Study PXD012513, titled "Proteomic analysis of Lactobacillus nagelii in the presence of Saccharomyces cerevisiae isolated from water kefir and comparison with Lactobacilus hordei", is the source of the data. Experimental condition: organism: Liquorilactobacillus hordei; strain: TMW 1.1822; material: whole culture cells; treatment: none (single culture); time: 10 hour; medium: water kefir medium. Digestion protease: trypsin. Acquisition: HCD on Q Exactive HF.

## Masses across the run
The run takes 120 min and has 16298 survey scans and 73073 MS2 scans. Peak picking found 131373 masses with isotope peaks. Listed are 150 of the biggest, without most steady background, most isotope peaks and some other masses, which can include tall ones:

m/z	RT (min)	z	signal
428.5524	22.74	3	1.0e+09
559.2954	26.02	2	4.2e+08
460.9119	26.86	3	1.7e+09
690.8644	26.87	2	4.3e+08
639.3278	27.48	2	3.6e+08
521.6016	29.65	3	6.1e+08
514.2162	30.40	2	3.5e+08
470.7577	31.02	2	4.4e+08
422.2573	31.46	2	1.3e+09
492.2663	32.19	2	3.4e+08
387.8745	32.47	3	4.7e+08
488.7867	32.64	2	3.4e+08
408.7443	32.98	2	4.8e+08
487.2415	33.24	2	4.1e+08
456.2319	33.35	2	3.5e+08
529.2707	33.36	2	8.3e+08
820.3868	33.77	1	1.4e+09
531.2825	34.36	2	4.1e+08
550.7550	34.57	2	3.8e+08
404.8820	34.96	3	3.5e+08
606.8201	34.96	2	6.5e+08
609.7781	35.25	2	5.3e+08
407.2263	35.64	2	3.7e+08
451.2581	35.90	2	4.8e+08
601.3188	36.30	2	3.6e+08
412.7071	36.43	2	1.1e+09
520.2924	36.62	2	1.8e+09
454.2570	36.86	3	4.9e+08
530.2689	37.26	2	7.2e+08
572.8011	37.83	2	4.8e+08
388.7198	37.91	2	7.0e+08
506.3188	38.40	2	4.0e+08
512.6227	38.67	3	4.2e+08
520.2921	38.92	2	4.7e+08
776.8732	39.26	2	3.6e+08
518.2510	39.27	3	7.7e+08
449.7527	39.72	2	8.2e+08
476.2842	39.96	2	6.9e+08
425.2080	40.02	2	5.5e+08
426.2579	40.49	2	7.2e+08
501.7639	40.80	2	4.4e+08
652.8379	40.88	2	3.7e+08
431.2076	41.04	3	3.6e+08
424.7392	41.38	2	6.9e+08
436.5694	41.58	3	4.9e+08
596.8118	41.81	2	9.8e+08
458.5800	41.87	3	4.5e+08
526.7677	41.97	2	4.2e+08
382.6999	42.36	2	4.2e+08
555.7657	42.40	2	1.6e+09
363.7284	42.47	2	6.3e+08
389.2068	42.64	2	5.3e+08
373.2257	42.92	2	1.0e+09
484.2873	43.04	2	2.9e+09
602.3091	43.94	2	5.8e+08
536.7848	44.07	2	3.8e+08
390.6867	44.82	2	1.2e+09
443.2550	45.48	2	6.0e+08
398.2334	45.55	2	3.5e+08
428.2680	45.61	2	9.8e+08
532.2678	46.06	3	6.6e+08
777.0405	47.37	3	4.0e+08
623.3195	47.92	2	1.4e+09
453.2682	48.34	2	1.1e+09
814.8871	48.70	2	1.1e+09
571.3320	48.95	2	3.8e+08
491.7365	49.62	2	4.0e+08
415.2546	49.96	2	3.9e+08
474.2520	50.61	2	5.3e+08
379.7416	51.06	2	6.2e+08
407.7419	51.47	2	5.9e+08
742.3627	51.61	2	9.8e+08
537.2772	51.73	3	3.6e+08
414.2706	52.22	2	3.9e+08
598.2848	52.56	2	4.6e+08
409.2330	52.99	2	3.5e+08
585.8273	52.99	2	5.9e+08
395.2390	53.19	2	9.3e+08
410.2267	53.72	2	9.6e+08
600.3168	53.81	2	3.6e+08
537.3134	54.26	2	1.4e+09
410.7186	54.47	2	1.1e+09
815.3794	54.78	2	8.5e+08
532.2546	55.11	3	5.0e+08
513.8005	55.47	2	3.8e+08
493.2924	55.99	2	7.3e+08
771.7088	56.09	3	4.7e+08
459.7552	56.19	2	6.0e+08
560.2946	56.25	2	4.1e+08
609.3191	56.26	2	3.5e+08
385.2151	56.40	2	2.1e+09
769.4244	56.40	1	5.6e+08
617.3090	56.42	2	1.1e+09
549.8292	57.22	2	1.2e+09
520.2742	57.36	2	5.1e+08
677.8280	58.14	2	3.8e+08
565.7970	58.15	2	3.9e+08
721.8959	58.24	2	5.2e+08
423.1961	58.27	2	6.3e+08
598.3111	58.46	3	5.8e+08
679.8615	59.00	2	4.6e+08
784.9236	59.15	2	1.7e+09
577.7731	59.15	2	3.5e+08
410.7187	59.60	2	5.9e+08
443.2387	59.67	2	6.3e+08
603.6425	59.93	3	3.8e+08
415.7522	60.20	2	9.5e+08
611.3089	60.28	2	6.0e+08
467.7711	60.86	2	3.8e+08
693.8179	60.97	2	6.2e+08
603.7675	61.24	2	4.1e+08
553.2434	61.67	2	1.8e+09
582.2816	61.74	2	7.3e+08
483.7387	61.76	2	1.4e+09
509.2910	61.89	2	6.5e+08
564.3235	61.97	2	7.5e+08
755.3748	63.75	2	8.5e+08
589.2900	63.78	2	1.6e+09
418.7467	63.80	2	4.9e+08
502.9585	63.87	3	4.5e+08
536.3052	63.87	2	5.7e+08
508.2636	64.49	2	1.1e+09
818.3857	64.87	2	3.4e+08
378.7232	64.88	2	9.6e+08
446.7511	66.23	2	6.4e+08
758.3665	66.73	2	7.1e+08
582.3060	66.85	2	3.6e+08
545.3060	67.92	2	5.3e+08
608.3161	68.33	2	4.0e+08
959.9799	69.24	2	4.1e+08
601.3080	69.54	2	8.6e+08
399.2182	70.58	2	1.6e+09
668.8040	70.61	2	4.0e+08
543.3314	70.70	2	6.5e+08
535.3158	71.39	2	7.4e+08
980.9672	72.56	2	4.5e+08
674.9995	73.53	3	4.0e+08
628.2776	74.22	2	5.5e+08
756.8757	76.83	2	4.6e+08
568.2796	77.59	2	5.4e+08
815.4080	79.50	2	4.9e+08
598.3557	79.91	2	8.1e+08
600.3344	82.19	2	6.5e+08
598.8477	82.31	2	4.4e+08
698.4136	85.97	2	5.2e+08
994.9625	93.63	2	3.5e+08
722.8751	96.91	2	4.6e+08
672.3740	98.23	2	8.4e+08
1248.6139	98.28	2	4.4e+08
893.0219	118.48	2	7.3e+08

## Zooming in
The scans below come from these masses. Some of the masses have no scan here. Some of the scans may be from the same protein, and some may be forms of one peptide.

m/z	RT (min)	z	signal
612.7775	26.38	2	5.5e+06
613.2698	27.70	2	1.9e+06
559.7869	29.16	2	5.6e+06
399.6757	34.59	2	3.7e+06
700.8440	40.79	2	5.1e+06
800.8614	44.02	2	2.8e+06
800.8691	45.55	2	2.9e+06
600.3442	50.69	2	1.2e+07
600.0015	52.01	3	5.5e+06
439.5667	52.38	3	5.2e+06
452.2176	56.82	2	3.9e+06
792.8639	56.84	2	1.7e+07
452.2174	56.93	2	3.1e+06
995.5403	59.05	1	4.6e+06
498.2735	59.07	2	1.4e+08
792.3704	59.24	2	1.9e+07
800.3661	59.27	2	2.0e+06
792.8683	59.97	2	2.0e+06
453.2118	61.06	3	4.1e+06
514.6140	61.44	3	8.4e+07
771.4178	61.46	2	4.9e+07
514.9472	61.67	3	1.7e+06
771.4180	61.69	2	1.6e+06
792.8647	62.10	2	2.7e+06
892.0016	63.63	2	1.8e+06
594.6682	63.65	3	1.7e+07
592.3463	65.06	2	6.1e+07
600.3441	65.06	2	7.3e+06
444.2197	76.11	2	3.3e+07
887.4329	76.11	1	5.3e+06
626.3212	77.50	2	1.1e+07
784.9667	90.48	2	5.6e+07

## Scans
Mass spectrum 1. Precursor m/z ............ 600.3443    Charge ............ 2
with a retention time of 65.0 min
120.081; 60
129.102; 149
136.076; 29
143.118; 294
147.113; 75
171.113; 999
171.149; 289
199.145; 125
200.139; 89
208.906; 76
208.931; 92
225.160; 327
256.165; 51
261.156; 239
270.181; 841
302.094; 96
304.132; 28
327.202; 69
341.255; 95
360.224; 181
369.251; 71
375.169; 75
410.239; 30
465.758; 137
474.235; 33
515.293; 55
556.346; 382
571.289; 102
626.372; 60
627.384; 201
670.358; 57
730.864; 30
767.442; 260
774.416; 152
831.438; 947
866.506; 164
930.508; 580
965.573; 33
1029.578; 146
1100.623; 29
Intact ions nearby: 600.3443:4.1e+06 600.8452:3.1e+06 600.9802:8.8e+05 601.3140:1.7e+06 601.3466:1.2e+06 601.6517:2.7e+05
Best match: VAVVGM(+15.99)APVVNK
Assignment confidence: very high
Protein: Phosphate-binding protein (BSQ49_08580, A0A3Q8CYY4, Liquorilactobacillus hordei)
Fragment assignments: 171.113 -> b2; 831.438 -> y8; 270.181 -> b3; 930.508 -> y9; 556.346 -> y5; 143.118 -> a2; 171.149 -> internal-VV-CO; 767.442 -> y8-CH4SO; 261.156 -> y2; 627.384 -> y6; 360.224 -> y3; 866.506 -> y9-CH4SO; 774.416 -> y7; 129.102 -> y1-H2O; 1029.578 -> y10; 465.758 -> y9(2+); 199.145 -> internal-VV; 341.255 -> a4; 375.169 -> internal-VGM(+15.99)A; 147.113 -> y1; 369.251 -> b4; 327.202 -> internal-AVVG; 515.293 -> y10(2+); 256.165 -> internal-VVG; 965.573 -> y10-CH4SO; 410.239 -> internal-PVVN; 1100.623 -> y11; 304.132 -> internal-VGM(+15.99)

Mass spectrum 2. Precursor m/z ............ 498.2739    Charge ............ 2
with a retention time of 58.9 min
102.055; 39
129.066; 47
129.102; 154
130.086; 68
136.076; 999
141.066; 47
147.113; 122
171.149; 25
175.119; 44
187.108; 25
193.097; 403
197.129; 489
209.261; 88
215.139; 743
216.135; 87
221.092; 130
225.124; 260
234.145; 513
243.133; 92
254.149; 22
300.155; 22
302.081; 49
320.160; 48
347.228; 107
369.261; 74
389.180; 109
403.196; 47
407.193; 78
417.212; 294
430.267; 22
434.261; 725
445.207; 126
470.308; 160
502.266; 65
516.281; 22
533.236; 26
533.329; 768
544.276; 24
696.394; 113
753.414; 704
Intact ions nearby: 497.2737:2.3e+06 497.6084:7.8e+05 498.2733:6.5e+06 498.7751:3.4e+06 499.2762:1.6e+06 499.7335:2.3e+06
Best match: ELGYVSISK
Assignment confidence: very high
Protein: Phosphate-binding protein (BSQ49_08580, A0A3Q8CYY4, Liquorilactobacillus hordei)
Fragment assignments: 136.076 -> Y immonium; 533.329 -> y5; 215.139 -> a2; 434.261 -> y4; 753.414 -> y7; 234.145 -> y2; 193.097 -> internal-GY-CO; 225.124 -> b2-H2O; 129.102 -> y1-H2O; 221.092 -> internal-GY; 445.207 -> b4-H2O; 147.113 -> y1; 696.394 -> y6; 347.228 -> y3; 243.133 -> b2; 216.135 -> y2-H2O; 407.193 -> internal-GYVS; 130.086 -> y1-NH3; 320.160 -> internal-GYV; 102.055 -> a1; 187.108 -> internal-VS; 544.276 -> b5-H2O; 300.155 -> b3

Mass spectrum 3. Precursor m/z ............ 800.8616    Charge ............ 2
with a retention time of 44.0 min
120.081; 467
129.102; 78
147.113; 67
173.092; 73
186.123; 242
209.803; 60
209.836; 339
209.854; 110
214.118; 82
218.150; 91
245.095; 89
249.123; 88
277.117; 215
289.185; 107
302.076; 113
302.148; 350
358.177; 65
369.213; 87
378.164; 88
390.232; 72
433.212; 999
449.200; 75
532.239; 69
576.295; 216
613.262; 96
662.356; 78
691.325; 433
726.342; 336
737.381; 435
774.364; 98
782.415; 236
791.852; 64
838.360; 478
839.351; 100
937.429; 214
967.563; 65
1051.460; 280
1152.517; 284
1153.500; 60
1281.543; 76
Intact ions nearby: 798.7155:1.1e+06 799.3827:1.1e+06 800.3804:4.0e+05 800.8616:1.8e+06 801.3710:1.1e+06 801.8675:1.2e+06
Best match: ATFETNVM(+15.99)N(+0.98)GETAAK
Assignment confidence: very high
Protein: Phosphate-binding protein (BSQ49_08580, A0A3Q8CYY4, Liquorilactobacillus hordei)
Fragment assignments: 838.360 -> y8; 120.081 -> F immonium; 691.325 -> y7; 302.148 -> b3-H2O; 1152.517 -> y11; 1051.460 -> y10; 186.123 -> internal-NV-CO; 576.295 -> y6; 277.117 -> internal-FE; 937.429 -> y9; 289.185 -> y3; 774.364 -> y8-CH4SO; 218.150 -> y2; 249.123 -> internal-TF; 378.164 -> internal-TFE; 214.118 -> internal-NV; 129.102 -> y1-H2O; 1281.543 -> y12; 449.200 -> b4; 173.092 -> b2; 390.232 -> y4; 532.239 -> b5-H2O; 147.113 -> y1; 791.852 -> p-H2O(2+)

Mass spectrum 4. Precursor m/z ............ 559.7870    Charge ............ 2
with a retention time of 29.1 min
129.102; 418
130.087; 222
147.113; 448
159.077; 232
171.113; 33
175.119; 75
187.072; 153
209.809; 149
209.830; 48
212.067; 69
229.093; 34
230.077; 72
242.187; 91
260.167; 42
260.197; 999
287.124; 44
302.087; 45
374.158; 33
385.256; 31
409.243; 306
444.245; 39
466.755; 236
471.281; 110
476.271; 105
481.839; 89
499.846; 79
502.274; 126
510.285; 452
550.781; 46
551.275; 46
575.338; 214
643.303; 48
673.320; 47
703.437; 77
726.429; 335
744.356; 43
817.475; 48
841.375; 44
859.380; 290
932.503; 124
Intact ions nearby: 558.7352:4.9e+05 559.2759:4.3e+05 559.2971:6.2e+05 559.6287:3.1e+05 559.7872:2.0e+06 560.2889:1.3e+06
Best match: DAN(+0.98)NKVTDIK
Assignment confidence: very high
Protein: Phosphate-binding protein (BSQ49_08580, A0A3Q8CYY4, Liquorilactobacillus hordei)
Fragment assignments: 260.197 -> y2; 147.113 -> y1; 129.102 -> y1-H2O; 409.243 -> y7(2+); 859.380 -> b8; 466.755 -> y8(2+); 159.077 -> a2; 130.087 -> y1-NH3; 575.338 -> y5; 187.072 -> b2; 502.274 -> y9(2+); 932.503 -> y8; 476.271 -> y4; 242.187 -> y2-H2O; 703.437 -> y6; 230.077 -> internal-N(+0.98)N; 643.303 -> b6; 817.475 -> y7; 551.275 -> p-NH3(2+); 550.781 -> p-H2O(2+); 841.375 -> b8-H2O; 744.356 -> b7; 444.245 -> internal-KVTD

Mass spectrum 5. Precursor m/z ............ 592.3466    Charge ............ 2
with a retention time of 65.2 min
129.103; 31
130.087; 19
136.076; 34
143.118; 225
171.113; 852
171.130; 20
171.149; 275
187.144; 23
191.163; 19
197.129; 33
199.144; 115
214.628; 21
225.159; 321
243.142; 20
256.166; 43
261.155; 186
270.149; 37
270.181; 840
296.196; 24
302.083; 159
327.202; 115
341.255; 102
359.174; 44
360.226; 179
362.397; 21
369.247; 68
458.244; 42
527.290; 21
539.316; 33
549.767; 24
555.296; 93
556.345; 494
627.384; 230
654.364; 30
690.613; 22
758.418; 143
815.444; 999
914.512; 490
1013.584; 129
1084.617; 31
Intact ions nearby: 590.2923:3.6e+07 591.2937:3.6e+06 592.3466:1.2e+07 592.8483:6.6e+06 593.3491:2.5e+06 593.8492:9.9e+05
Against scan 1, this peptide measures about 16.00 Da lighter. The peaks in common include scan 1's b2, b3, b4, y2, y3, y5 and y6. Moved by the same mass: scan 1's y7 to 758.418, y8 to 815.444, y9 to 914.512, y10 to 1013.584, y11 to 1084.617.
Best match: VAVVGMAPVVNK
Assignment confidence: very high
Protein: Phosphate-binding protein (BSQ49_08580, A0A3Q8CYY4, Liquorilactobacillus hordei)
Fragment assignments: 815.444 -> y8; 171.113 -> b2; 270.181 -> b3; 556.345 -> y5; 914.512 -> y9; 171.149 -> internal-VV-CO; 627.384 -> y6; 143.118 -> a2; 261.155 -> y2; 360.226 -> y3; 758.418 -> y7; 1013.584 -> y10; 199.144 -> internal-VV; 327.202 -> internal-AVVG; 341.255 -> a4; 369.247 -> b4; 359.174 -> internal-VGMA; 256.166 -> internal-VVG; 197.129 -> internal-PV; 539.316 -> y5-NH3; 129.103 -> y1-H2O; 1084.617 -> y11; 296.196 -> internal-PVV; 130.087 -> y1-NH3

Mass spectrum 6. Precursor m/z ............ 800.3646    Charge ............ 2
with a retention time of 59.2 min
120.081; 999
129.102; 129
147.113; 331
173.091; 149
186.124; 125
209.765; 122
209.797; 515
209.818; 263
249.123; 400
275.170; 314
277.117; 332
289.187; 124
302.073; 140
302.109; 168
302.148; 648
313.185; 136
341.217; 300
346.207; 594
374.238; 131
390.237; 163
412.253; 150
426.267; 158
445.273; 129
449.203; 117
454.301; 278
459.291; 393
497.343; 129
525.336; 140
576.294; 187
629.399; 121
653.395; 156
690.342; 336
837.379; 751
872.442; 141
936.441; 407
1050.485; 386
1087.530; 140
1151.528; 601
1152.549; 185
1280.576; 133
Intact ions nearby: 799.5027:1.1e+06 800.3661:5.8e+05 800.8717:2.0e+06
Against scan 3, the neutral mass is about 0.99 Da lighter. The peaks in common include that scan's b2, b4, y1, y3, y4 and y6. Shifted by that mass: scan 3's y7 to 690.342, y8 to 837.379, y9 to 936.441, y10 to 1050.485, y11 to 1151.528.
Best match: ATFETNVM(+15.99)NGETAAK
Assignment confidence: high
Protein: Phosphate-binding protein (BSQ49_08580, A0A3Q8CYY4, Liquorilactobacillus hordei)
Fragment assignments: 120.081 -> F immonium; 837.379 -> y8; 302.148 -> b3-H2O; 1151.528 -> y11; 936.441 -> y9; 249.123 -> internal-TF; 1050.485 -> y10; 690.342 -> y7; 277.117 -> internal-FE; 147.113 -> y1; 576.294 -> y6; 390.237 -> y4; 173.091 -> b2; 872.442 -> y9-CH4SO; 1087.530 -> y11-CH4SO; 1280.576 -> y12; 129.102 -> y1-H2O; 289.187 -> y3; 449.203 -> b4

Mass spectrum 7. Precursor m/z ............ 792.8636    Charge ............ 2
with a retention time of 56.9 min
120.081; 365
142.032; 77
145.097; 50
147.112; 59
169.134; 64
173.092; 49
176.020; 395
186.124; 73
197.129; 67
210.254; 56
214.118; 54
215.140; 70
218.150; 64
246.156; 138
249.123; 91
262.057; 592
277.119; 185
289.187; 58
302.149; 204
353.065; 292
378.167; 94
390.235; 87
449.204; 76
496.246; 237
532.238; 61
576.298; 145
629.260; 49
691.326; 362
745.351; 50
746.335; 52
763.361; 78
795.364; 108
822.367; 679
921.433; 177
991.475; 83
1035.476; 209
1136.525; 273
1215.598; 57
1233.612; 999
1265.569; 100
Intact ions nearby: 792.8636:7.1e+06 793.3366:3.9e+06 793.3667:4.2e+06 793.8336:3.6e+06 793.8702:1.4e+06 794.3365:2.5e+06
Compared with scan 3, this peptide measures about 16.00 Da lighter. Recurring here: that scan's b2, b4, y1, y2, y3, y4, y6 and y7. Shifted by that mass: that scan's y8 to 822.367, y9 to 921.433, y10 to 1035.476, y11 to 1136.525, y12 to 1265.569.
Best match: ATFETNVMN(+0.98)GETAAK
Assignment confidence: very high
Protein: Phosphate-binding protein (BSQ49_08580, A0A3Q8CYY4, Liquorilactobacillus hordei)
Fragment assignments: 822.367 -> y8; 120.081 -> F immonium; 691.326 -> y7; 1136.525 -> y11; 1035.476 -> y10; 302.149 -> b3-H2O; 277.119 -> internal-FE; 921.433 -> y9; 576.298 -> y6; 1265.569 -> y12; 378.167 -> internal-TFE; 249.123 -> internal-TF; 390.235 -> y4; 763.361 -> b7; 449.204 -> b4; 186.124 -> internal-NV-CO; 218.150 -> y2; 532.238 -> b5-H2O; 147.112 -> y1; 289.187 -> y3; 214.118 -> internal-NV; 746.335 -> b7-NH3; 745.351 -> b7-H2O; 145.097 -> a2; 173.092 -> b2

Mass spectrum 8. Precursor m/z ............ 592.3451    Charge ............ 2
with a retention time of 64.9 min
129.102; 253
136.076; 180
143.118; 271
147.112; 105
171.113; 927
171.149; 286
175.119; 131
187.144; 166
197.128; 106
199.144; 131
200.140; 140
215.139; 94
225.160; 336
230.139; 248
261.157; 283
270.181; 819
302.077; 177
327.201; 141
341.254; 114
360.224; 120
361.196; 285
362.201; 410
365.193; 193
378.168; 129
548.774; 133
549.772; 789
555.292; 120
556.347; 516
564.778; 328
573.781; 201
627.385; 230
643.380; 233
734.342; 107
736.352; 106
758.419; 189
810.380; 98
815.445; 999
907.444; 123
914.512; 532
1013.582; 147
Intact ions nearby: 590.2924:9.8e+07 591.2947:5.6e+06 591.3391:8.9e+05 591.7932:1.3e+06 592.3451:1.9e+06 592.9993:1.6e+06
The same precursor as scan 5 and at about the same time. The peaks in common include scan 5's y2, y3, y5, y6, y7, y8, y9 and y10.
Best match: VAVVGMAPVVNK
Assignment confidence: very high
Protein: Phosphate-binding protein (BSQ49_08580, A0A3Q8CYY4, Liquorilactobacillus hordei)
Fragment assignments: 815.445 -> y8; 171.113 -> b2; 270.181 -> b3; 914.512 -> y9; 556.347 -> y5; 171.149 -> internal-VV-CO; 261.157 -> y2; 143.118 -> a2; 129.102 -> y1-H2O; 627.385 -> y6; 758.419 -> y7; 1013.582 -> y10; 327.201 -> internal-AVVG; 199.144 -> internal-VV; 360.224 -> y3; 197.128 -> internal-PV; 147.112 -> y1

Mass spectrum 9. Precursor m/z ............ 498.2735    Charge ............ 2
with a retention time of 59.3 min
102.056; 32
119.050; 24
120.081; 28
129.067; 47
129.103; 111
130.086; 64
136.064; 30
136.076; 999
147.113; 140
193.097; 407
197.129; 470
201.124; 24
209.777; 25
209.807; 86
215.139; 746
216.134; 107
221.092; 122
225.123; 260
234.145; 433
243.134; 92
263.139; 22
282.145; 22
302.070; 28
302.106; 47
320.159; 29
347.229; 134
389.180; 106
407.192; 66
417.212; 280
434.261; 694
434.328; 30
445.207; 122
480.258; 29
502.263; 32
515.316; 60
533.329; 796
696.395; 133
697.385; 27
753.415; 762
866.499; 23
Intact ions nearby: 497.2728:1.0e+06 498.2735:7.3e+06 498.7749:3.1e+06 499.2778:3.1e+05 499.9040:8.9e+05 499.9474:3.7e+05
Same precursor as scan 2 and at about the same time. The peaks in common include scan 2's b2, y1, y2, y3, y4, y5, y6 and y7.
Best match: ELGYVSISK
Assignment confidence: very high
Protein: Phosphate-binding protein (BSQ49_08580, A0A3Q8CYY4, Liquorilactobacillus hordei)
Fragment assignments: 136.076 -> Y immonium; 533.329 -> y5; 753.415 -> y7; 215.139 -> a2; 434.261 -> y4; 234.145 -> y2; 193.097 -> internal-GY-CO; 225.123 -> b2-H2O; 147.113 -> y1; 347.229 -> y3; 696.395 -> y6; 221.092 -> internal-GY; 445.207 -> b4-H2O; 129.103 -> y1-H2O; 216.134 -> y2-H2O; 243.134 -> b2; 407.192 -> internal-GYVS; 130.086 -> y1-NH3; 515.316 -> y5-H2O; 102.056 -> a1; 320.159 -> internal-GYV; 201.124 -> internal-SI; 866.499 -> y8; 282.145 -> b3-H2O; 263.139 -> internal-YV

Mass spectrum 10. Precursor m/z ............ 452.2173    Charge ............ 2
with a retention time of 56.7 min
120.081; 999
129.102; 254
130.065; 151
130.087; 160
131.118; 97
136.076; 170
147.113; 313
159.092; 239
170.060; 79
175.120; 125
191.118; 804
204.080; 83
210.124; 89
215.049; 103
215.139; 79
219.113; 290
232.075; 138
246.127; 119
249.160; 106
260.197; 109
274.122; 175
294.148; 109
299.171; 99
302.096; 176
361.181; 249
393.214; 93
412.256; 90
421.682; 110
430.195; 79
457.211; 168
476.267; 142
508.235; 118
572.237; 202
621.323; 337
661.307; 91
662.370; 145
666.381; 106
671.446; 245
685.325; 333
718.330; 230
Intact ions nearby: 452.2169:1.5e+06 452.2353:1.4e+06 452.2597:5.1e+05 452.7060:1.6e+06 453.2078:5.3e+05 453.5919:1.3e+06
Best match: AFLDYM(+15.99)K
Assignment confidence: very high
Protein: Phosphate-binding protein (BSQ49_08580, A0A3Q8CYY4, Liquorilactobacillus hordei)
Fragment assignments: 120.081 -> F immonium; 191.118 -> a2; 621.323 -> y5-CH4SO; 685.325 -> y5; 147.113 -> y1; 219.113 -> b2; 129.102 -> y1-H2O; 572.237 -> y4; 136.076 -> Y immonium; 457.211 -> y3; 130.087 -> y1-NH3; 294.148 -> y2; 393.214 -> y3-CH4SO

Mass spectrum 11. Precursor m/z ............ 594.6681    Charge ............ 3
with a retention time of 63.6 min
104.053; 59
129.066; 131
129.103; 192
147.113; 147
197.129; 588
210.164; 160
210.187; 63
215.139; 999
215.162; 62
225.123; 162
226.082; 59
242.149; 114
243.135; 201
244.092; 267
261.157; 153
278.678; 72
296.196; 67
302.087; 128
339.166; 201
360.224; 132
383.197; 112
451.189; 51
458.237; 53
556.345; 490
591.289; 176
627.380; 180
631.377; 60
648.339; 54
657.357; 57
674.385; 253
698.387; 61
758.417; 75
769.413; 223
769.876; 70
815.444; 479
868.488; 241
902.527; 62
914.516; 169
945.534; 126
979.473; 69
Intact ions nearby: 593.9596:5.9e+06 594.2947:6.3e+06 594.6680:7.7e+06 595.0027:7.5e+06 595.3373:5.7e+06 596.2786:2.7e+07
Relative to scan 5, this peptide measures about 598.30 Da heavier. The peaks in common include scan 5's y2, y3, y5, y6, y7, y8 and y9. Moved by the same mass: scan 5's b2 to 769.413 (b7 here), b3 to 868.488 (b8 here).
Best match: LQDNKVAVVGMAPVVNK
Assignment confidence: very high
Protein: Phosphate-binding protein (BSQ49_08580, A0A3Q8CYY4, Liquorilactobacillus hordei)
Fragment assignments: 197.129 -> internal-PV; 556.345 -> y5; 815.444 -> y8; 244.092 -> internal-QD; 868.488 -> b8; 769.413 -> b7; 339.166 -> b3-H2O; 129.103 -> y1-H2O; 627.380 -> y6; 914.516 -> y9; 225.123 -> b2-NH3; 261.157 -> y2; 147.113 -> y1; 360.224 -> y3; 242.149 -> b2; 758.417 -> y7; 278.678 -> y5(2+); 296.196 -> internal-PVV; 698.387 -> b6; 104.053 -> M immonium

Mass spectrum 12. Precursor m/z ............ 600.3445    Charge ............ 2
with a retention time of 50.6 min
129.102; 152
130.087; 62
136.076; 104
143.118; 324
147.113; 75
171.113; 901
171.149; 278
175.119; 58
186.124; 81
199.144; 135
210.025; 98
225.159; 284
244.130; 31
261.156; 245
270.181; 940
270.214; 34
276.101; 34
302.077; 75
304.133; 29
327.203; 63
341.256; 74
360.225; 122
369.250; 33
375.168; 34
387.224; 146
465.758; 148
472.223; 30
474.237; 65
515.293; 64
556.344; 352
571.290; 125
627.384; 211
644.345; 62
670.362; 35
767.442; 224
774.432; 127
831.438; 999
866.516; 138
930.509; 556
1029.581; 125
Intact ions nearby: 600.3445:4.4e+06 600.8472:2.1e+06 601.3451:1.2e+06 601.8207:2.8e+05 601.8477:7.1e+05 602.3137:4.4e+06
The same precursor as scan 1, but 14 min earlier. The peaks in common include scan 1's y3, y5, y6, y8, y9, y9(2+), y10 and y10(2+).
Best match: VAVVGM(+15.99)APVVNK
Assignment confidence: very high
Protein: Phosphate-binding protein (BSQ49_08580, A0A3Q8CYY4, Liquorilactobacillus hordei)
Fragment assignments: 831.438 -> y8; 270.181 -> b3; 171.113 -> b2; 930.509 -> y9; 556.344 -> y5; 143.118 -> a2; 171.149 -> internal-VV-CO; 261.156 -> y2; 767.442 -> y8-CH4SO; 627.384 -> y6; 129.102 -> y1-H2O; 465.758 -> y9(2+); 866.516 -> y9-CH4SO; 199.144 -> internal-VV; 1029.581 -> y10; 360.225 -> y3; 147.113 -> y1; 341.256 -> a4; 515.293 -> y10(2+); 327.203 -> internal-AVVG; 130.087 -> y1-NH3; 644.345 -> b7; 276.101 -> internal-GM(+15.99)A; 375.168 -> internal-VGM(+15.99)A; 369.250 -> b4; 244.130 -> y2-NH3; 304.133 -> internal-VGM(+15.99)

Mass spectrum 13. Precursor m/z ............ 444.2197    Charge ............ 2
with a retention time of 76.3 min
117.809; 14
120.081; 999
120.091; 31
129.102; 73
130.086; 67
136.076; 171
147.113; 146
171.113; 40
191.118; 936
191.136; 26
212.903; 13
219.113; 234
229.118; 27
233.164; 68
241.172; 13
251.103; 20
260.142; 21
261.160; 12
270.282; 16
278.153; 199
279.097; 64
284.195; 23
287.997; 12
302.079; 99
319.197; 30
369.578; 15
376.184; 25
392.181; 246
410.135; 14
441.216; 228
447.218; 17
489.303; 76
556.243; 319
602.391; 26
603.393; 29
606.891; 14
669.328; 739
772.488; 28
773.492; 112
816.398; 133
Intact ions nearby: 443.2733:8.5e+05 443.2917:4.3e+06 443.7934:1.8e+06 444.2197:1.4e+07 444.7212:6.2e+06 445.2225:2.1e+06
Relative to scan 10, this peptide measures about 16.00 Da lighter. Recurring here: that scan's b2 and y1. Shifted by that mass: scan 10's y2 to 278.153, y3 to 441.216, y4 to 556.243, y5 to 669.328.
Best match: AFLDYMK
Assignment confidence: very high
Protein: Phosphate-binding protein (BSQ49_08580, A0A3Q8CYY4, Liquorilactobacillus hordei)
Fragment assignments: 120.081 -> F immonium; 191.118 -> a2; 669.328 -> y5; 556.243 -> y4; 392.181 -> internal-LDY; 219.113 -> b2; 441.216 -> y3; 278.153 -> y2; 136.076 -> Y immonium; 147.113 -> y1; 816.398 -> y6; 129.102 -> y1-H2O; 233.164 -> internal-FL-CO; 130.086 -> y1-NH3; 279.097 -> internal-DY; 229.118 -> internal-LD; 376.184 -> internal-FLD; 260.142 -> y2-H2O; 251.103 -> internal-DY-CO; 410.135 -> internal-DYM; 261.160 -> internal-FL
Probably co-isolated: IGLIGITAK, charge 2, m/z 443.29; its peaks: 171.113 -> b2; 284.195 -> b3; 319.197 -> y3; 489.303 -> y5; 772.488 -> y8

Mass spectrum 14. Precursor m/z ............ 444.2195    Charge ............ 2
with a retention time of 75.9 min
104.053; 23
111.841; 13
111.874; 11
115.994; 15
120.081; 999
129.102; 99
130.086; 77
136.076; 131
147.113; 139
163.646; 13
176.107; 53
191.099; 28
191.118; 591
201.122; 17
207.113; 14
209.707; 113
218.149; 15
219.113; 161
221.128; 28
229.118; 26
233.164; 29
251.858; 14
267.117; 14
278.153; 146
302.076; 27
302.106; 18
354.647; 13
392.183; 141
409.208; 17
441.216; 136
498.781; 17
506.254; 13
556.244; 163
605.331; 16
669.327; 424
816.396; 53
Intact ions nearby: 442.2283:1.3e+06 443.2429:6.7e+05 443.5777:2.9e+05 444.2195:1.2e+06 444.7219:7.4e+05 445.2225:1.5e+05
The same precursor as scan 13 and at about the same time. Recurring here: that scan's b2, y1, y2, y3, y4, y5 and y6.
Best match: AFLDYMK
Assignment confidence: very high
Protein: Phosphate-binding protein (BSQ49_08580, A0A3Q8CYY4, Liquorilactobacillus hordei)
Fragment assignments: 120.081 -> F immonium; 191.118 -> a2; 669.327 -> y5; 556.244 -> y4; 219.113 -> b2; 278.153 -> y2; 392.183 -> internal-LDY; 147.113 -> y1; 441.216 -> y3; 136.076 -> Y immonium; 129.102 -> y1-H2O; 130.086 -> y1-NH3; 816.396 -> y6; 229.118 -> internal-LD; 104.053 -> M immonium; 201.122 -> internal-LD-CO

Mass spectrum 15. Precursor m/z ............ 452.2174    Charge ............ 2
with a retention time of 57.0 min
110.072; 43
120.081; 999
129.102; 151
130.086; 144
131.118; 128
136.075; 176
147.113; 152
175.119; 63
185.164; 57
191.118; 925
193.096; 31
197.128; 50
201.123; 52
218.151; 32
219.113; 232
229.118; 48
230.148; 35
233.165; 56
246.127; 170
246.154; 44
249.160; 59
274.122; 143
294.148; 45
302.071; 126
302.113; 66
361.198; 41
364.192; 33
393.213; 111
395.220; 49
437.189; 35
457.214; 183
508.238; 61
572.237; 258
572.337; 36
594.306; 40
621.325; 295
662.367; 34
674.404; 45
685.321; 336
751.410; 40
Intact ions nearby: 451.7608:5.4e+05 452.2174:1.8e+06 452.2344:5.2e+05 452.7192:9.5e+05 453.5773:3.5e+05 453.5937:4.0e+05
Same precursor as scan 10 and at about the same time. Recurring here: scan 10's b2, y1, y2, y3, y4 and y5.
Best match: AFLDYM(+15.99)K
Assignment confidence: very high
Protein: Phosphate-binding protein (BSQ49_08580, A0A3Q8CYY4, Liquorilactobacillus hordei)
Fragment assignments: 120.081 -> F immonium; 191.118 -> a2; 685.321 -> y5; 621.325 -> y5-CH4SO; 572.237 -> y4; 219.113 -> b2; 457.214 -> y3; 136.075 -> Y immonium; 147.113 -> y1; 129.102 -> y1-H2O; 130.086 -> y1-NH3; 393.213 -> y3-CH4SO; 508.238 -> y4-CH4SO; 201.123 -> internal-LD-CO; 229.118 -> internal-LD; 294.148 -> y2; 230.148 -> y2-CH4SO

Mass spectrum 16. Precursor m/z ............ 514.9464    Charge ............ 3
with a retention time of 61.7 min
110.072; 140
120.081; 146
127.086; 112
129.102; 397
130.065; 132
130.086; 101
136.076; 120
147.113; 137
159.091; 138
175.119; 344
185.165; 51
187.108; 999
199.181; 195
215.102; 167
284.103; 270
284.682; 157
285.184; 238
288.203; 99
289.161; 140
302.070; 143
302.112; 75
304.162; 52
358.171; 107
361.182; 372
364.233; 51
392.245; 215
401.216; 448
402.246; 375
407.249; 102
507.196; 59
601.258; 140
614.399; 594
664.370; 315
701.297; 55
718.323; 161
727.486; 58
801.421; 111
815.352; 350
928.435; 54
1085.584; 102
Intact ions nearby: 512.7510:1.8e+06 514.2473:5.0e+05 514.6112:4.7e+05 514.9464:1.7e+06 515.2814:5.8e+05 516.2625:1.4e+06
Best match: DVGGKDQDIVLINR via the M+1 peak
Assignment confidence: very high
Protein: Phosphate-binding protein (BSQ49_08580, A0A3Q8CYY4, Liquorilactobacillus hordei)
Fragment assignments: 187.108 -> a2; 614.399 -> y5; 402.246 -> y3; 815.352 -> b8; 175.119 -> y1; 664.370 -> y12(2+); 215.102 -> b2; 289.161 -> y2; 358.171 -> internal-GGKD; 1085.584 -> y9; 727.486 -> y6; 928.435 -> b9

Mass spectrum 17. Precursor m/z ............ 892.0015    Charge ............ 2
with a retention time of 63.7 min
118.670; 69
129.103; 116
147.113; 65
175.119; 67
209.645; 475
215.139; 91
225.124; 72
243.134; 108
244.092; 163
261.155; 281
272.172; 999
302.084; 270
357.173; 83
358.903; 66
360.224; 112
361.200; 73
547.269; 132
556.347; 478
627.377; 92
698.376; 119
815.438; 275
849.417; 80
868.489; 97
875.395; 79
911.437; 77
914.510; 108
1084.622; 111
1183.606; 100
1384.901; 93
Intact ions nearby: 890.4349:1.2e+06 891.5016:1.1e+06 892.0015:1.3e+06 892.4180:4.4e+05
Best match: LQDNKVAVVGMAPVVNK via the M+1 peak
Assignment confidence: very high
Protein: Phosphate-binding protein (BSQ49_08580, A0A3Q8CYY4, Liquorilactobacillus hordei)
Fragment assignments: 556.347 -> y5; 261.155 -> y2; 815.438 -> y8; 698.376 -> b6; 129.103 -> y1-H2O; 360.224 -> y3; 1084.622 -> y11; 914.510 -> y9; 868.489 -> b8; 627.377 -> y6; 357.173 -> b3; 225.124 -> b2-NH3; 147.113 -> y1

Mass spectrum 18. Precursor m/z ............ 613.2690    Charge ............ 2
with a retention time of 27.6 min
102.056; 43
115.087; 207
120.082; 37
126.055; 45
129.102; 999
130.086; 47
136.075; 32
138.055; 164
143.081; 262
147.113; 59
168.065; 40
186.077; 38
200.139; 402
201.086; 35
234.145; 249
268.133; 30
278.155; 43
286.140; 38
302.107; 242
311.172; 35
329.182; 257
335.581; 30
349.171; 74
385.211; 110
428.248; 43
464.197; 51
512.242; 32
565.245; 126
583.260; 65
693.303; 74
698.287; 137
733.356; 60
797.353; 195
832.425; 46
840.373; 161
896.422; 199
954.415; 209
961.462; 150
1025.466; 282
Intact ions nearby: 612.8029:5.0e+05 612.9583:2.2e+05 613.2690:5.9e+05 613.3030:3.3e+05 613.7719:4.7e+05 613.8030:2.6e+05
Best match: AAENFQTDN(+0.98)SK
Assignment confidence: very high
Protein: Phosphate-binding protein (BSQ49_08580, A0A3Q8CYY4, Liquorilactobacillus hordei)
Fragment assignments: 129.102 -> y1-H2O; 143.081 -> b2; 234.145 -> y2; 954.415 -> y8; 115.087 -> a2; 840.373 -> y7; 565.245 -> y5; 693.303 -> y6; 349.171 -> y3; 147.113 -> y1; 464.197 -> y4; 130.086 -> y1-NH3; 102.056 -> E immonium; 120.082 -> F immonium

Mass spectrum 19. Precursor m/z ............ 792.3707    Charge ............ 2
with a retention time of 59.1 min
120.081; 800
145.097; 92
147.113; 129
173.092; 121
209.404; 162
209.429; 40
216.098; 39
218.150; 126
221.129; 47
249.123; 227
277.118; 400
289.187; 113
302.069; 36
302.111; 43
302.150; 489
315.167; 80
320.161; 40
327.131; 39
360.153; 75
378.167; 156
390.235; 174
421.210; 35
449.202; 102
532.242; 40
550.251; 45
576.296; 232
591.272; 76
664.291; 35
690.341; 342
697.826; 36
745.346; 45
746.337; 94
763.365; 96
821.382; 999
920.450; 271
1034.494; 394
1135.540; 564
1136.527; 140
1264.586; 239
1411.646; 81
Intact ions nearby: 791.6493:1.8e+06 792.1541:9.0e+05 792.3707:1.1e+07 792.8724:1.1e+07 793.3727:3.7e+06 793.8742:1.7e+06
Against scan 7, the neutral mass is about 0.99 Da lighter. The peaks in common include that scan's b2, b4, b7, y1, y2, y3, y4 and y6. Moved by the same mass: scan 7's y7 to 690.341, y8 to 821.382, y9 to 920.450, y10 to 1034.494, y11 to 1135.540.
Best match: ATFETNVMNGETAAK
Assignment confidence: very high
Protein: Phosphate-binding protein (BSQ49_08580, A0A3Q8CYY4, Liquorilactobacillus hordei)
Fragment assignments: 821.382 -> y8; 120.081 -> F immonium; 1135.540 -> y11; 302.150 -> b3-H2O; 277.118 -> internal-FE; 1034.494 -> y10; 690.341 -> y7; 920.450 -> y9; 1264.586 -> y12; 576.296 -> y6; 249.123 -> internal-TF; 390.235 -> y4; 378.167 -> internal-TFE; 147.113 -> y1; 218.150 -> y2; 173.092 -> b2; 289.187 -> y3; 449.202 -> b4; 763.365 -> b7; 746.337 -> b7-NH3; 145.097 -> a2; 1411.646 -> y13; 315.167 -> internal-TNV; 360.153 -> internal-TFE-H2O; 221.129 -> internal-TF-CO; 550.251 -> b5; 745.346 -> b7-H2O; 320.161 -> b3; 532.242 -> b5-H2O; 216.098 -> internal-TN; 421.210 -> a4; 664.291 -> b6

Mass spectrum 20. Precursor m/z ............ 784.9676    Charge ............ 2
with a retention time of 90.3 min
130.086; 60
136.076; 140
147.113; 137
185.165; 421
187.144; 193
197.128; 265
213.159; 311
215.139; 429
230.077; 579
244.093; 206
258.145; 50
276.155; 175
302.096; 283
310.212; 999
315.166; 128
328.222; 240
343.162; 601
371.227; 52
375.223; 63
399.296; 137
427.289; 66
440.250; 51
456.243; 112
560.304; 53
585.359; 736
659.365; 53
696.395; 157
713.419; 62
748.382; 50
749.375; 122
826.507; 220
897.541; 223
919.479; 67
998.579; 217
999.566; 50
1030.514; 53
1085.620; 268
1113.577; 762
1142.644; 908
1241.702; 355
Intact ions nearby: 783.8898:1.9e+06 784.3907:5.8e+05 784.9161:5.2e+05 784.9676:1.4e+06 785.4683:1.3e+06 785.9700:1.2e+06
Best match: ITIVGSTALQPLVEK
Assignment confidence: very high
Protein: Phosphate-binding protein (BSQ49_08580, A0A3Q8CYY4, Liquorilactobacillus hordei)
Fragment assignments: 310.212 -> b3-H2O; 1142.644 -> y11; 585.359 -> y5; 215.139 -> b2; 185.165 -> internal-IV-CO; 1241.702 -> y12; 213.159 -> internal-IV; 1085.620 -> y10; 197.128 -> b2-H2O; 328.222 -> b3; 897.541 -> y8; 826.507 -> y7; 998.579 -> y9; 187.144 -> a2; 276.155 -> y2; 696.395 -> y6-NH3; 147.113 -> y1; 399.296 -> a4; 427.289 -> b4; 375.223 -> y3; 713.419 -> y6; 130.086 -> y1-NH3; 371.227 -> internal-TIVG; 258.145 -> y2-H2O

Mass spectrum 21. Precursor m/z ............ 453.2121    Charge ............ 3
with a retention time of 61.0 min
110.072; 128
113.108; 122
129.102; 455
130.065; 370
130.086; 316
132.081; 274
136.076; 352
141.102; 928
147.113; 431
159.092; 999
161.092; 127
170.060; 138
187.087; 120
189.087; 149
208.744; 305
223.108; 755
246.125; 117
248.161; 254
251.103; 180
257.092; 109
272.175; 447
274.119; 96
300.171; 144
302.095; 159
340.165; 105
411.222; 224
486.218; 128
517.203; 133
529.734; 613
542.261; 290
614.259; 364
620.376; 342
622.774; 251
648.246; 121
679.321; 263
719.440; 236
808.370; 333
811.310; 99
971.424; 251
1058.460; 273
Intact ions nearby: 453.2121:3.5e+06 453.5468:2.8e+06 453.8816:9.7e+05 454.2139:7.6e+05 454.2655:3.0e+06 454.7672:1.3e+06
Best match: IWSYEHMYTK
Assignment confidence: very high
Protein: Phosphate-binding protein (BSQ49_08580, A0A3Q8CYY4, Liquorilactobacillus hordei)
Fragment assignments: 159.092 -> W immonium; 223.108 -> internal-SY-CO; 529.734 -> y8(2+); 129.102 -> y1-H2O; 272.175 -> a2; 147.113 -> y1; 614.259 -> y9-NH3(2+); 136.076 -> Y immonium; 808.370 -> y6; 130.086 -> y1-NH3; 542.261 -> y4; 1058.460 -> y8; 248.161 -> y2; 971.424 -> y7; 622.774 -> y9(2+); 411.222 -> y3; 251.103 -> internal-SY; 300.171 -> b2; 517.203 -> internal-SYEH; 486.218 -> y7(2+); 110.072 -> H immonium; 246.125 -> internal-WS-CO; 340.165 -> y5(2+); 274.119 -> internal-WS

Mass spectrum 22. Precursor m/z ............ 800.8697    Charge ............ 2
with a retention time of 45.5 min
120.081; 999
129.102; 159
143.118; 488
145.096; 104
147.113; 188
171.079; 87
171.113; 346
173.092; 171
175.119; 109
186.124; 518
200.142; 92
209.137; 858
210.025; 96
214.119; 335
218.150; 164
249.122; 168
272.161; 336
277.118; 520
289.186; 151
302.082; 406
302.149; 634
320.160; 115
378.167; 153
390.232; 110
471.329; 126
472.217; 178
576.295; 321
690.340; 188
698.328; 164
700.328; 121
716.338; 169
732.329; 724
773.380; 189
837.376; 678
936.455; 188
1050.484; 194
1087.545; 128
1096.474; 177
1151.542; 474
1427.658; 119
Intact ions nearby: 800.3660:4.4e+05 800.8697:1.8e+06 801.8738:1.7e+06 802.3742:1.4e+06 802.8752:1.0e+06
Best match: ATFETNVM(+15.99)NGETAAK via the M+1 peak
Assignment confidence: very high
Protein: Phosphate-binding protein (BSQ49_08580, A0A3Q8CYY4, Liquorilactobacillus hordei)
Fragment assignments: 120.081 -> F immonium; 837.376 -> y8; 302.149 -> b3-H2O; 277.118 -> internal-FE; 186.124 -> internal-NV-CO; 1151.542 -> y11; 272.161 -> y3-NH3; 214.119 -> internal-NV; 576.295 -> y6; 1050.484 -> y10; 773.380 -> y8-CH4SO; 690.340 -> y7; 147.113 -> y1; 936.455 -> y9; 173.092 -> b2; 249.122 -> internal-TF; 218.150 -> y2; 129.102 -> y1-H2O; 378.167 -> internal-TFE; 289.186 -> y3; 1427.658 -> y13; 320.160 -> b3; 390.232 -> y4; 145.096 -> a2

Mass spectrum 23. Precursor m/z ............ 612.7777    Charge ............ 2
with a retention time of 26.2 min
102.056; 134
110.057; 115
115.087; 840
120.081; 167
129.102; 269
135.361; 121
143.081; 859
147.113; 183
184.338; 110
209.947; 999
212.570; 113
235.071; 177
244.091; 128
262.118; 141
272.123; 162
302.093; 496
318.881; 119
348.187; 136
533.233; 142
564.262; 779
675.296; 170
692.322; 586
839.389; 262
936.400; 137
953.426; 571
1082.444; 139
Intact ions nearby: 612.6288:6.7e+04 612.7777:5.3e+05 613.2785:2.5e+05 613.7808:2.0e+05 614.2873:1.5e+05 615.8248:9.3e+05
Against scan 18, the neutral mass is about 0.98 Da lighter. The peaks in common include that scan's b2 and y1. Shifted by that mass: that scan's y3 to 348.187, y5 to 564.262, y6 to 692.322, y7 to 839.389, y8 to 953.426.
Best match: AAENFQTDNSK
Assignment confidence: very high
Protein: Phosphate-binding protein (BSQ49_08580, A0A3Q8CYY4, Liquorilactobacillus hordei)
Fragment assignments: 143.081 -> b2; 115.087 -> a2; 564.262 -> y5; 692.322 -> y6; 953.426 -> y8; 129.102 -> y1-H2O; 839.389 -> y7; 147.113 -> y1; 675.296 -> y6-NH3; 120.081 -> F immonium; 272.123 -> b3; 533.233 -> b5; 262.118 -> internal-NF; 936.400 -> y8-NH3; 348.187 -> y3; 102.056 -> E immonium; 244.091 -> internal-EN

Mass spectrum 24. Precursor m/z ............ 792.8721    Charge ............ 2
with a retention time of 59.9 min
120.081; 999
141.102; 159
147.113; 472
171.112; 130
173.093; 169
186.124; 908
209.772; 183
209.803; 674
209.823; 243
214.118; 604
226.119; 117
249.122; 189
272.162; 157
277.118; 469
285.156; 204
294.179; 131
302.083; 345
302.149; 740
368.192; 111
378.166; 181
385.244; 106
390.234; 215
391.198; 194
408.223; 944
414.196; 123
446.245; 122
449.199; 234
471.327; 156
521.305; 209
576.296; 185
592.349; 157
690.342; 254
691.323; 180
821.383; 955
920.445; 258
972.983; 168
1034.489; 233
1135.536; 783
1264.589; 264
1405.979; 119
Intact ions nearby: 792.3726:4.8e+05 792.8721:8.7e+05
Best match: ATFETNVMNGETAAK via the M+1 peak
Assignment confidence: very high
Protein: Phosphate-binding protein (BSQ49_08580, A0A3Q8CYY4, Liquorilactobacillus hordei)
Fragment assignments: 120.081 -> F immonium; 821.383 -> y8; 186.124 -> internal-NV-CO; 1135.536 -> y11; 302.149 -> b3-H2O; 214.118 -> internal-NV; 147.113 -> y1; 277.118 -> internal-FE; 1264.589 -> y12; 920.445 -> y9; 690.342 -> y7; 449.199 -> b4; 1034.489 -> y10; 390.234 -> y4; 249.122 -> internal-TF; 576.296 -> y6; 378.166 -> internal-TFE; 173.093 -> b2; 272.162 -> y3-NH3

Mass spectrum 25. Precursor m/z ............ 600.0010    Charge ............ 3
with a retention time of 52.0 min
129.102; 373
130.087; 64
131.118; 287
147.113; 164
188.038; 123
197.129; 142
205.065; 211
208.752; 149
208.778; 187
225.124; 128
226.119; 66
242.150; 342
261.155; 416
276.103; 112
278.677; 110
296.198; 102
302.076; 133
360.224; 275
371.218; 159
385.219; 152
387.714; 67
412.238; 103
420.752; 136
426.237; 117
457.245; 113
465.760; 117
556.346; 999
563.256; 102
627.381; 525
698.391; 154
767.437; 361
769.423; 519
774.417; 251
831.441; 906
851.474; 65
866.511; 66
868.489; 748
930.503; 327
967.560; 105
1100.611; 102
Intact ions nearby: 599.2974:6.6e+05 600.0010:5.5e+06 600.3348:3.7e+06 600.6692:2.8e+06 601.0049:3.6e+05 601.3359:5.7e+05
Compared with scan 11, this peptide measures about 16.00 Da heavier. Recurring here: that scan's b7, b8, y1, y2, y3, y5, y5(2+) and y6. Moved by the same mass: that scan's y7 to 774.417, y8 to 831.441, y9 to 930.503.
Best match: LQDNKVAVVGM(+15.99)APVVNK
Assignment confidence: very high
Protein: Phosphate-binding protein (BSQ49_08580, A0A3Q8CYY4, Liquorilactobacillus hordei)
Fragment assignments: 556.346 -> y5; 831.441 -> y8; 868.489 -> b8; 627.381 -> y6; 769.423 -> b7; 261.155 -> y2; 129.102 -> y1-H2O; 767.437 -> y8-CH4SO; 242.150 -> b2; 930.503 -> y9; 360.224 -> y3; 774.417 -> y7; 205.065 -> internal-GM(+15.99); 147.113 -> y1; 698.391 -> b6; 385.219 -> b7(2+); 197.129 -> internal-PV; 225.124 -> b2-NH3; 465.760 -> y9(2+); 426.237 -> b8-NH3(2+); 457.245 -> y9-NH3(2+); 276.103 -> internal-GM(+15.99)A; 278.677 -> y5(2+); 967.560 -> b9; 296.198 -> internal-PVV; 1100.611 -> y11; 387.714 -> y7(2+); 866.511 -> y9-CH4SO; 851.474 -> b8-NH3; 130.087 -> y1-NH3

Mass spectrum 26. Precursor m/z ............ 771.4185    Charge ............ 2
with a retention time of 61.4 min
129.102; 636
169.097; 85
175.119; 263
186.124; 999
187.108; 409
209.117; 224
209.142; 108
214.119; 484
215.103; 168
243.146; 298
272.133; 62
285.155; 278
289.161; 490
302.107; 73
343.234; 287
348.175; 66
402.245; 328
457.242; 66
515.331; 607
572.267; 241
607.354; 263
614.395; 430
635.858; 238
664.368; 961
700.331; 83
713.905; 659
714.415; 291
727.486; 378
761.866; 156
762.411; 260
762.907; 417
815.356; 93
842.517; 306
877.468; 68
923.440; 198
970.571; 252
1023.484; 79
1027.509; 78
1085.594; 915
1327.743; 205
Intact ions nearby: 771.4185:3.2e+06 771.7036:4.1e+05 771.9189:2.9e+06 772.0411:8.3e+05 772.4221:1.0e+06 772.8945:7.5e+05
Best match: DVGGKDQDIVLINR
Assignment confidence: very high
Protein: Phosphate-binding protein (BSQ49_08580, A0A3Q8CYY4, Liquorilactobacillus hordei)
Fragment assignments: 186.124 -> internal-GK; 664.368 -> y12(2+); 1085.594 -> y9; 713.905 -> y13(2+); 515.331 -> y4; 289.161 -> y2; 214.119 -> internal-VGG; 614.395 -> y5; 762.907 -> p-NH3(2+); 187.108 -> a2; 727.486 -> y6; 402.245 -> y3; 842.517 -> y7; 243.146 -> internal-GGK; 607.354 -> y10(2+); 175.119 -> y1; 762.411 -> p-H2O(2+); 970.571 -> y8; 572.267 -> b6; 635.858 -> y11(2+); 1327.743 -> y12; 215.103 -> b2; 815.356 -> b8; 700.331 -> b7; 1027.509 -> b10; 457.242 -> b5; 272.133 -> y2-NH3

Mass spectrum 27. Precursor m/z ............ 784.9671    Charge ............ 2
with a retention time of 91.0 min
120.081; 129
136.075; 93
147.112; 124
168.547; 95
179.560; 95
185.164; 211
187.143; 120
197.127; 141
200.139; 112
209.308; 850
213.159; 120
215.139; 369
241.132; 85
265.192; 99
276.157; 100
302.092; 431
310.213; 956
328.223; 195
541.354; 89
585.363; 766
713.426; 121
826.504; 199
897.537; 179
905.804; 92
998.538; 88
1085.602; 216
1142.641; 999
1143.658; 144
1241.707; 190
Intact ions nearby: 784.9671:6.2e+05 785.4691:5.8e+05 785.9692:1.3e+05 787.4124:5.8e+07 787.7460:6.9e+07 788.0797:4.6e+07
The same precursor as scan 20. Recurring here: that scan's y1, y2, y5, y6, y7, y8, y11 and y12.
Best match: ITIVGSTALQPLVEK
Assignment confidence: very high
Protein: Phosphate-binding protein (BSQ49_08580, A0A3Q8CYY4, Liquorilactobacillus hordei)
Fragment assignments: 1142.641 -> y11; 310.213 -> b3-H2O; 585.363 -> y5; 215.139 -> b2; 185.164 -> internal-IV-CO; 826.504 -> y7; 328.223 -> b3; 1241.707 -> y12; 897.537 -> y8; 197.127 -> b2-H2O; 147.112 -> y1; 713.426 -> y6; 187.143 -> a2; 213.159 -> internal-IV; 276.157 -> y2

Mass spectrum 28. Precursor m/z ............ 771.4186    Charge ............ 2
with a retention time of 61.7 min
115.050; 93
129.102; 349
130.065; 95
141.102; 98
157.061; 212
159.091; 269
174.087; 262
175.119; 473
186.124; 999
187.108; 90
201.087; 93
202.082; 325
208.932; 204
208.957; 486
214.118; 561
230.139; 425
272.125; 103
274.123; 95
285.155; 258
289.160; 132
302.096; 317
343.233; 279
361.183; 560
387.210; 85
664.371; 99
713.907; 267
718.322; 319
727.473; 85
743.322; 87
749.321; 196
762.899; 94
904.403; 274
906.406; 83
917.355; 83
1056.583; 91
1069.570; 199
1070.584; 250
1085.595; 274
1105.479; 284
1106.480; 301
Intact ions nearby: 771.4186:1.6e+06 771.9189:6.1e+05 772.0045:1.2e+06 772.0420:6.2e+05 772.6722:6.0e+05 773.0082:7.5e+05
Same precursor as scan 26 and at about the same time. Recurring here: scan 26's y1, y2, y6, y9, y12(2+) and y13(2+).
Best match: DVGGKDQDIVLINR
Assignment confidence: very high
Protein: Phosphate-binding protein (BSQ49_08580, A0A3Q8CYY4, Liquorilactobacillus hordei)
Fragment assignments: 175.119 -> y1; 1085.595 -> y9; 713.907 -> y13(2+); 289.160 -> y2; 272.125 -> b3; 664.371 -> y12(2+); 762.899 -> p-NH3(2+); 187.108 -> a2; 727.473 -> y6

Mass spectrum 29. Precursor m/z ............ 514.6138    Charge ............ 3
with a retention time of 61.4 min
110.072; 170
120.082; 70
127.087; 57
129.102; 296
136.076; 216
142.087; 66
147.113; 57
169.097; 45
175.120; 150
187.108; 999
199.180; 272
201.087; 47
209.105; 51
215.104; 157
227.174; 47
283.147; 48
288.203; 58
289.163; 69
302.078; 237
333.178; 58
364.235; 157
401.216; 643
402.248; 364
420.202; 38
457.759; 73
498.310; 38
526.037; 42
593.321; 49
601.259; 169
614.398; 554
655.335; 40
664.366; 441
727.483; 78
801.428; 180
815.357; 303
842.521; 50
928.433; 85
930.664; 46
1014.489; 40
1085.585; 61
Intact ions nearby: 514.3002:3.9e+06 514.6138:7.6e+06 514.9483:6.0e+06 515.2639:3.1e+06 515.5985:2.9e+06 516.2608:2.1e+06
Same neutral mass as scan 26, in a different charge state and at about the same time. The peaks in common include that scan's y1, y2, y3, y5, y6, y7, y9 and y12(2+).
Best match: DVGGKDQDIVLINR
Assignment confidence: very high
Protein: Phosphate-binding protein (BSQ49_08580, A0A3Q8CYY4, Liquorilactobacillus hordei)
Fragment assignments: 187.108 -> a2; 614.398 -> y5; 664.366 -> y12(2+); 402.248 -> y3; 815.357 -> b8; 199.180 -> internal-LI-CO; 215.104 -> b2; 175.120 -> y1; 928.433 -> b9; 727.483 -> y6; 289.163 -> y2; 1085.585 -> y9; 842.521 -> y7; 227.174 -> internal-LI; 498.310 -> y4-NH3

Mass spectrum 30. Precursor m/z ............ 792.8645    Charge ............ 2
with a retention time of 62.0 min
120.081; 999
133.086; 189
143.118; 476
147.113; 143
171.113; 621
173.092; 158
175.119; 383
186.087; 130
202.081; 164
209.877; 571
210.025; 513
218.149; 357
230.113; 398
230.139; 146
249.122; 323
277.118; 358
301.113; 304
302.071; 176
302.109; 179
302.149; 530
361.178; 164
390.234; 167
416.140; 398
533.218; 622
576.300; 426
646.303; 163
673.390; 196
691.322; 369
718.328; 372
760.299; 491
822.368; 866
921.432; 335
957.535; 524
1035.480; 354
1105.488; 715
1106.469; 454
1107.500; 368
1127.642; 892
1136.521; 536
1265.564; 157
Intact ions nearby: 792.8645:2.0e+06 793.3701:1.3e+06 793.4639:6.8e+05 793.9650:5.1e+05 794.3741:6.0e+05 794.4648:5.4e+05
Same precursor as scan 7, but 5 min later. Shared peaks include that scan's y4, y6, y7, y8, y9, y10, y11 and y12.
Best match: ATFETNVMN(+0.98)GETAAK
Assignment confidence: very high
Protein: Phosphate-binding protein (BSQ49_08580, A0A3Q8CYY4, Liquorilactobacillus hordei)
Fragment assignments: 120.081 -> F immonium; 822.368 -> y8; 1136.521 -> y11; 302.149 -> b3-H2O; 576.300 -> y6; 691.322 -> y7; 218.149 -> y2; 1035.480 -> y10; 921.432 -> y9; 390.234 -> y4; 173.092 -> b2; 1265.564 -> y12; 147.113 -> y1

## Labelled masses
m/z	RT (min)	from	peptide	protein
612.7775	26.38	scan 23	AAENFQTDNSK	Phosphate-binding protein (A0A3Q8CYY4)
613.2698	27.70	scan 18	AAENFQTDN(+0.98)SK	Phosphate-binding protein (A0A3Q8CYY4)
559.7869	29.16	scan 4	DAN(+0.98)NKVTDIK	Phosphate-binding protein (A0A3Q8CYY4)
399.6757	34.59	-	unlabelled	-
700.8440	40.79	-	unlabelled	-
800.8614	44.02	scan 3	ATFETNVM(+15.99)N(+0.98)GETAAK	Phosphate-binding protein (A0A3Q8CYY4)
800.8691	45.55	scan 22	ATFETNVM(+15.99)NGETAAK via the M+1 peak	Phosphate-binding protein (A0A3Q8CYY4)
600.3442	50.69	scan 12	VAVVGM(+15.99)APVVNK	Phosphate-binding protein (A0A3Q8CYY4)
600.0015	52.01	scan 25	LQDNKVAVVGM(+15.99)APVVNK	Phosphate-binding protein (A0A3Q8CYY4)
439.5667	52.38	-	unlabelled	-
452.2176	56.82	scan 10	AFLDYM(+15.99)K	Phosphate-binding protein (A0A3Q8CYY4)
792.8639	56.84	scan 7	ATFETNVMN(+0.98)GETAAK	Phosphate-binding protein (A0A3Q8CYY4)
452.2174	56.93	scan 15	AFLDYM(+15.99)K	Phosphate-binding protein (A0A3Q8CYY4)
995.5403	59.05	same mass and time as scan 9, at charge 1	ELGYVSISK	Phosphate-binding protein (A0A3Q8CYY4)
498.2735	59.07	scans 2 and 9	ELGYVSISK	Phosphate-binding protein (A0A3Q8CYY4)
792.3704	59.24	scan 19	ATFETNVMNGETAAK	Phosphate-binding protein (A0A3Q8CYY4)
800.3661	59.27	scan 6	ATFETNVM(+15.99)NGETAAK	Phosphate-binding protein (A0A3Q8CYY4)
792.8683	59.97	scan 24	ATFETNVMNGETAAK via the M+1 peak	Phosphate-binding protein (A0A3Q8CYY4)
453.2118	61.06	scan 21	IWSYEHMYTK	Phosphate-binding protein (A0A3Q8CYY4)
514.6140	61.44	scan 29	DVGGKDQDIVLINR	Phosphate-binding protein (A0A3Q8CYY4)
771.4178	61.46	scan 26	DVGGKDQDIVLINR	Phosphate-binding protein (A0A3Q8CYY4)
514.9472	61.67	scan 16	DVGGKDQDIVLINR via the M+1 peak	Phosphate-binding protein (A0A3Q8CYY4)
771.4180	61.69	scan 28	DVGGKDQDIVLINR	Phosphate-binding protein (A0A3Q8CYY4)
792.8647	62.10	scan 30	ATFETNVMN(+0.98)GETAAK	Phosphate-binding protein (A0A3Q8CYY4)
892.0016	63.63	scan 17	LQDNKVAVVGMAPVVNK via the M+1 peak	Phosphate-binding protein (A0A3Q8CYY4)
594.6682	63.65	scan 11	LQDNKVAVVGMAPVVNK	Phosphate-binding protein (A0A3Q8CYY4)
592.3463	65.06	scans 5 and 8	VAVVGMAPVVNK	Phosphate-binding protein (A0A3Q8CYY4)
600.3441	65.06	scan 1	VAVVGM(+15.99)APVVNK	Phosphate-binding protein (A0A3Q8CYY4)
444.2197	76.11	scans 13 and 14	AFLDYMK	Phosphate-binding protein (A0A3Q8CYY4)
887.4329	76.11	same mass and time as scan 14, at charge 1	AFLDYMK	Phosphate-binding protein (A0A3Q8CYY4)
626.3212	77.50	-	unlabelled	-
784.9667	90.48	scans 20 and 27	ITIVGSTALQPLVEK	Phosphate-binding protein (A0A3Q8CYY4)

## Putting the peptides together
- Scans 1, 2, 3, 4, 5, 6, 7, 8, 9, 10, 11, 12, 13, 14, 15, 16, 17, 18, 19, 20, 21, 22, 23, 24, 25, 26, 27, 28, 29 and 30: 10 peptides of Phosphate-binding protein (BSQ49_08580, A0A3Q8CYY4, Liquorilactobacillus hordei). These scans cover residues 42-67, 109-125, 150-163, 171-185, 240-249, 258-264, 275-283 and 289-298 of its 298 residues.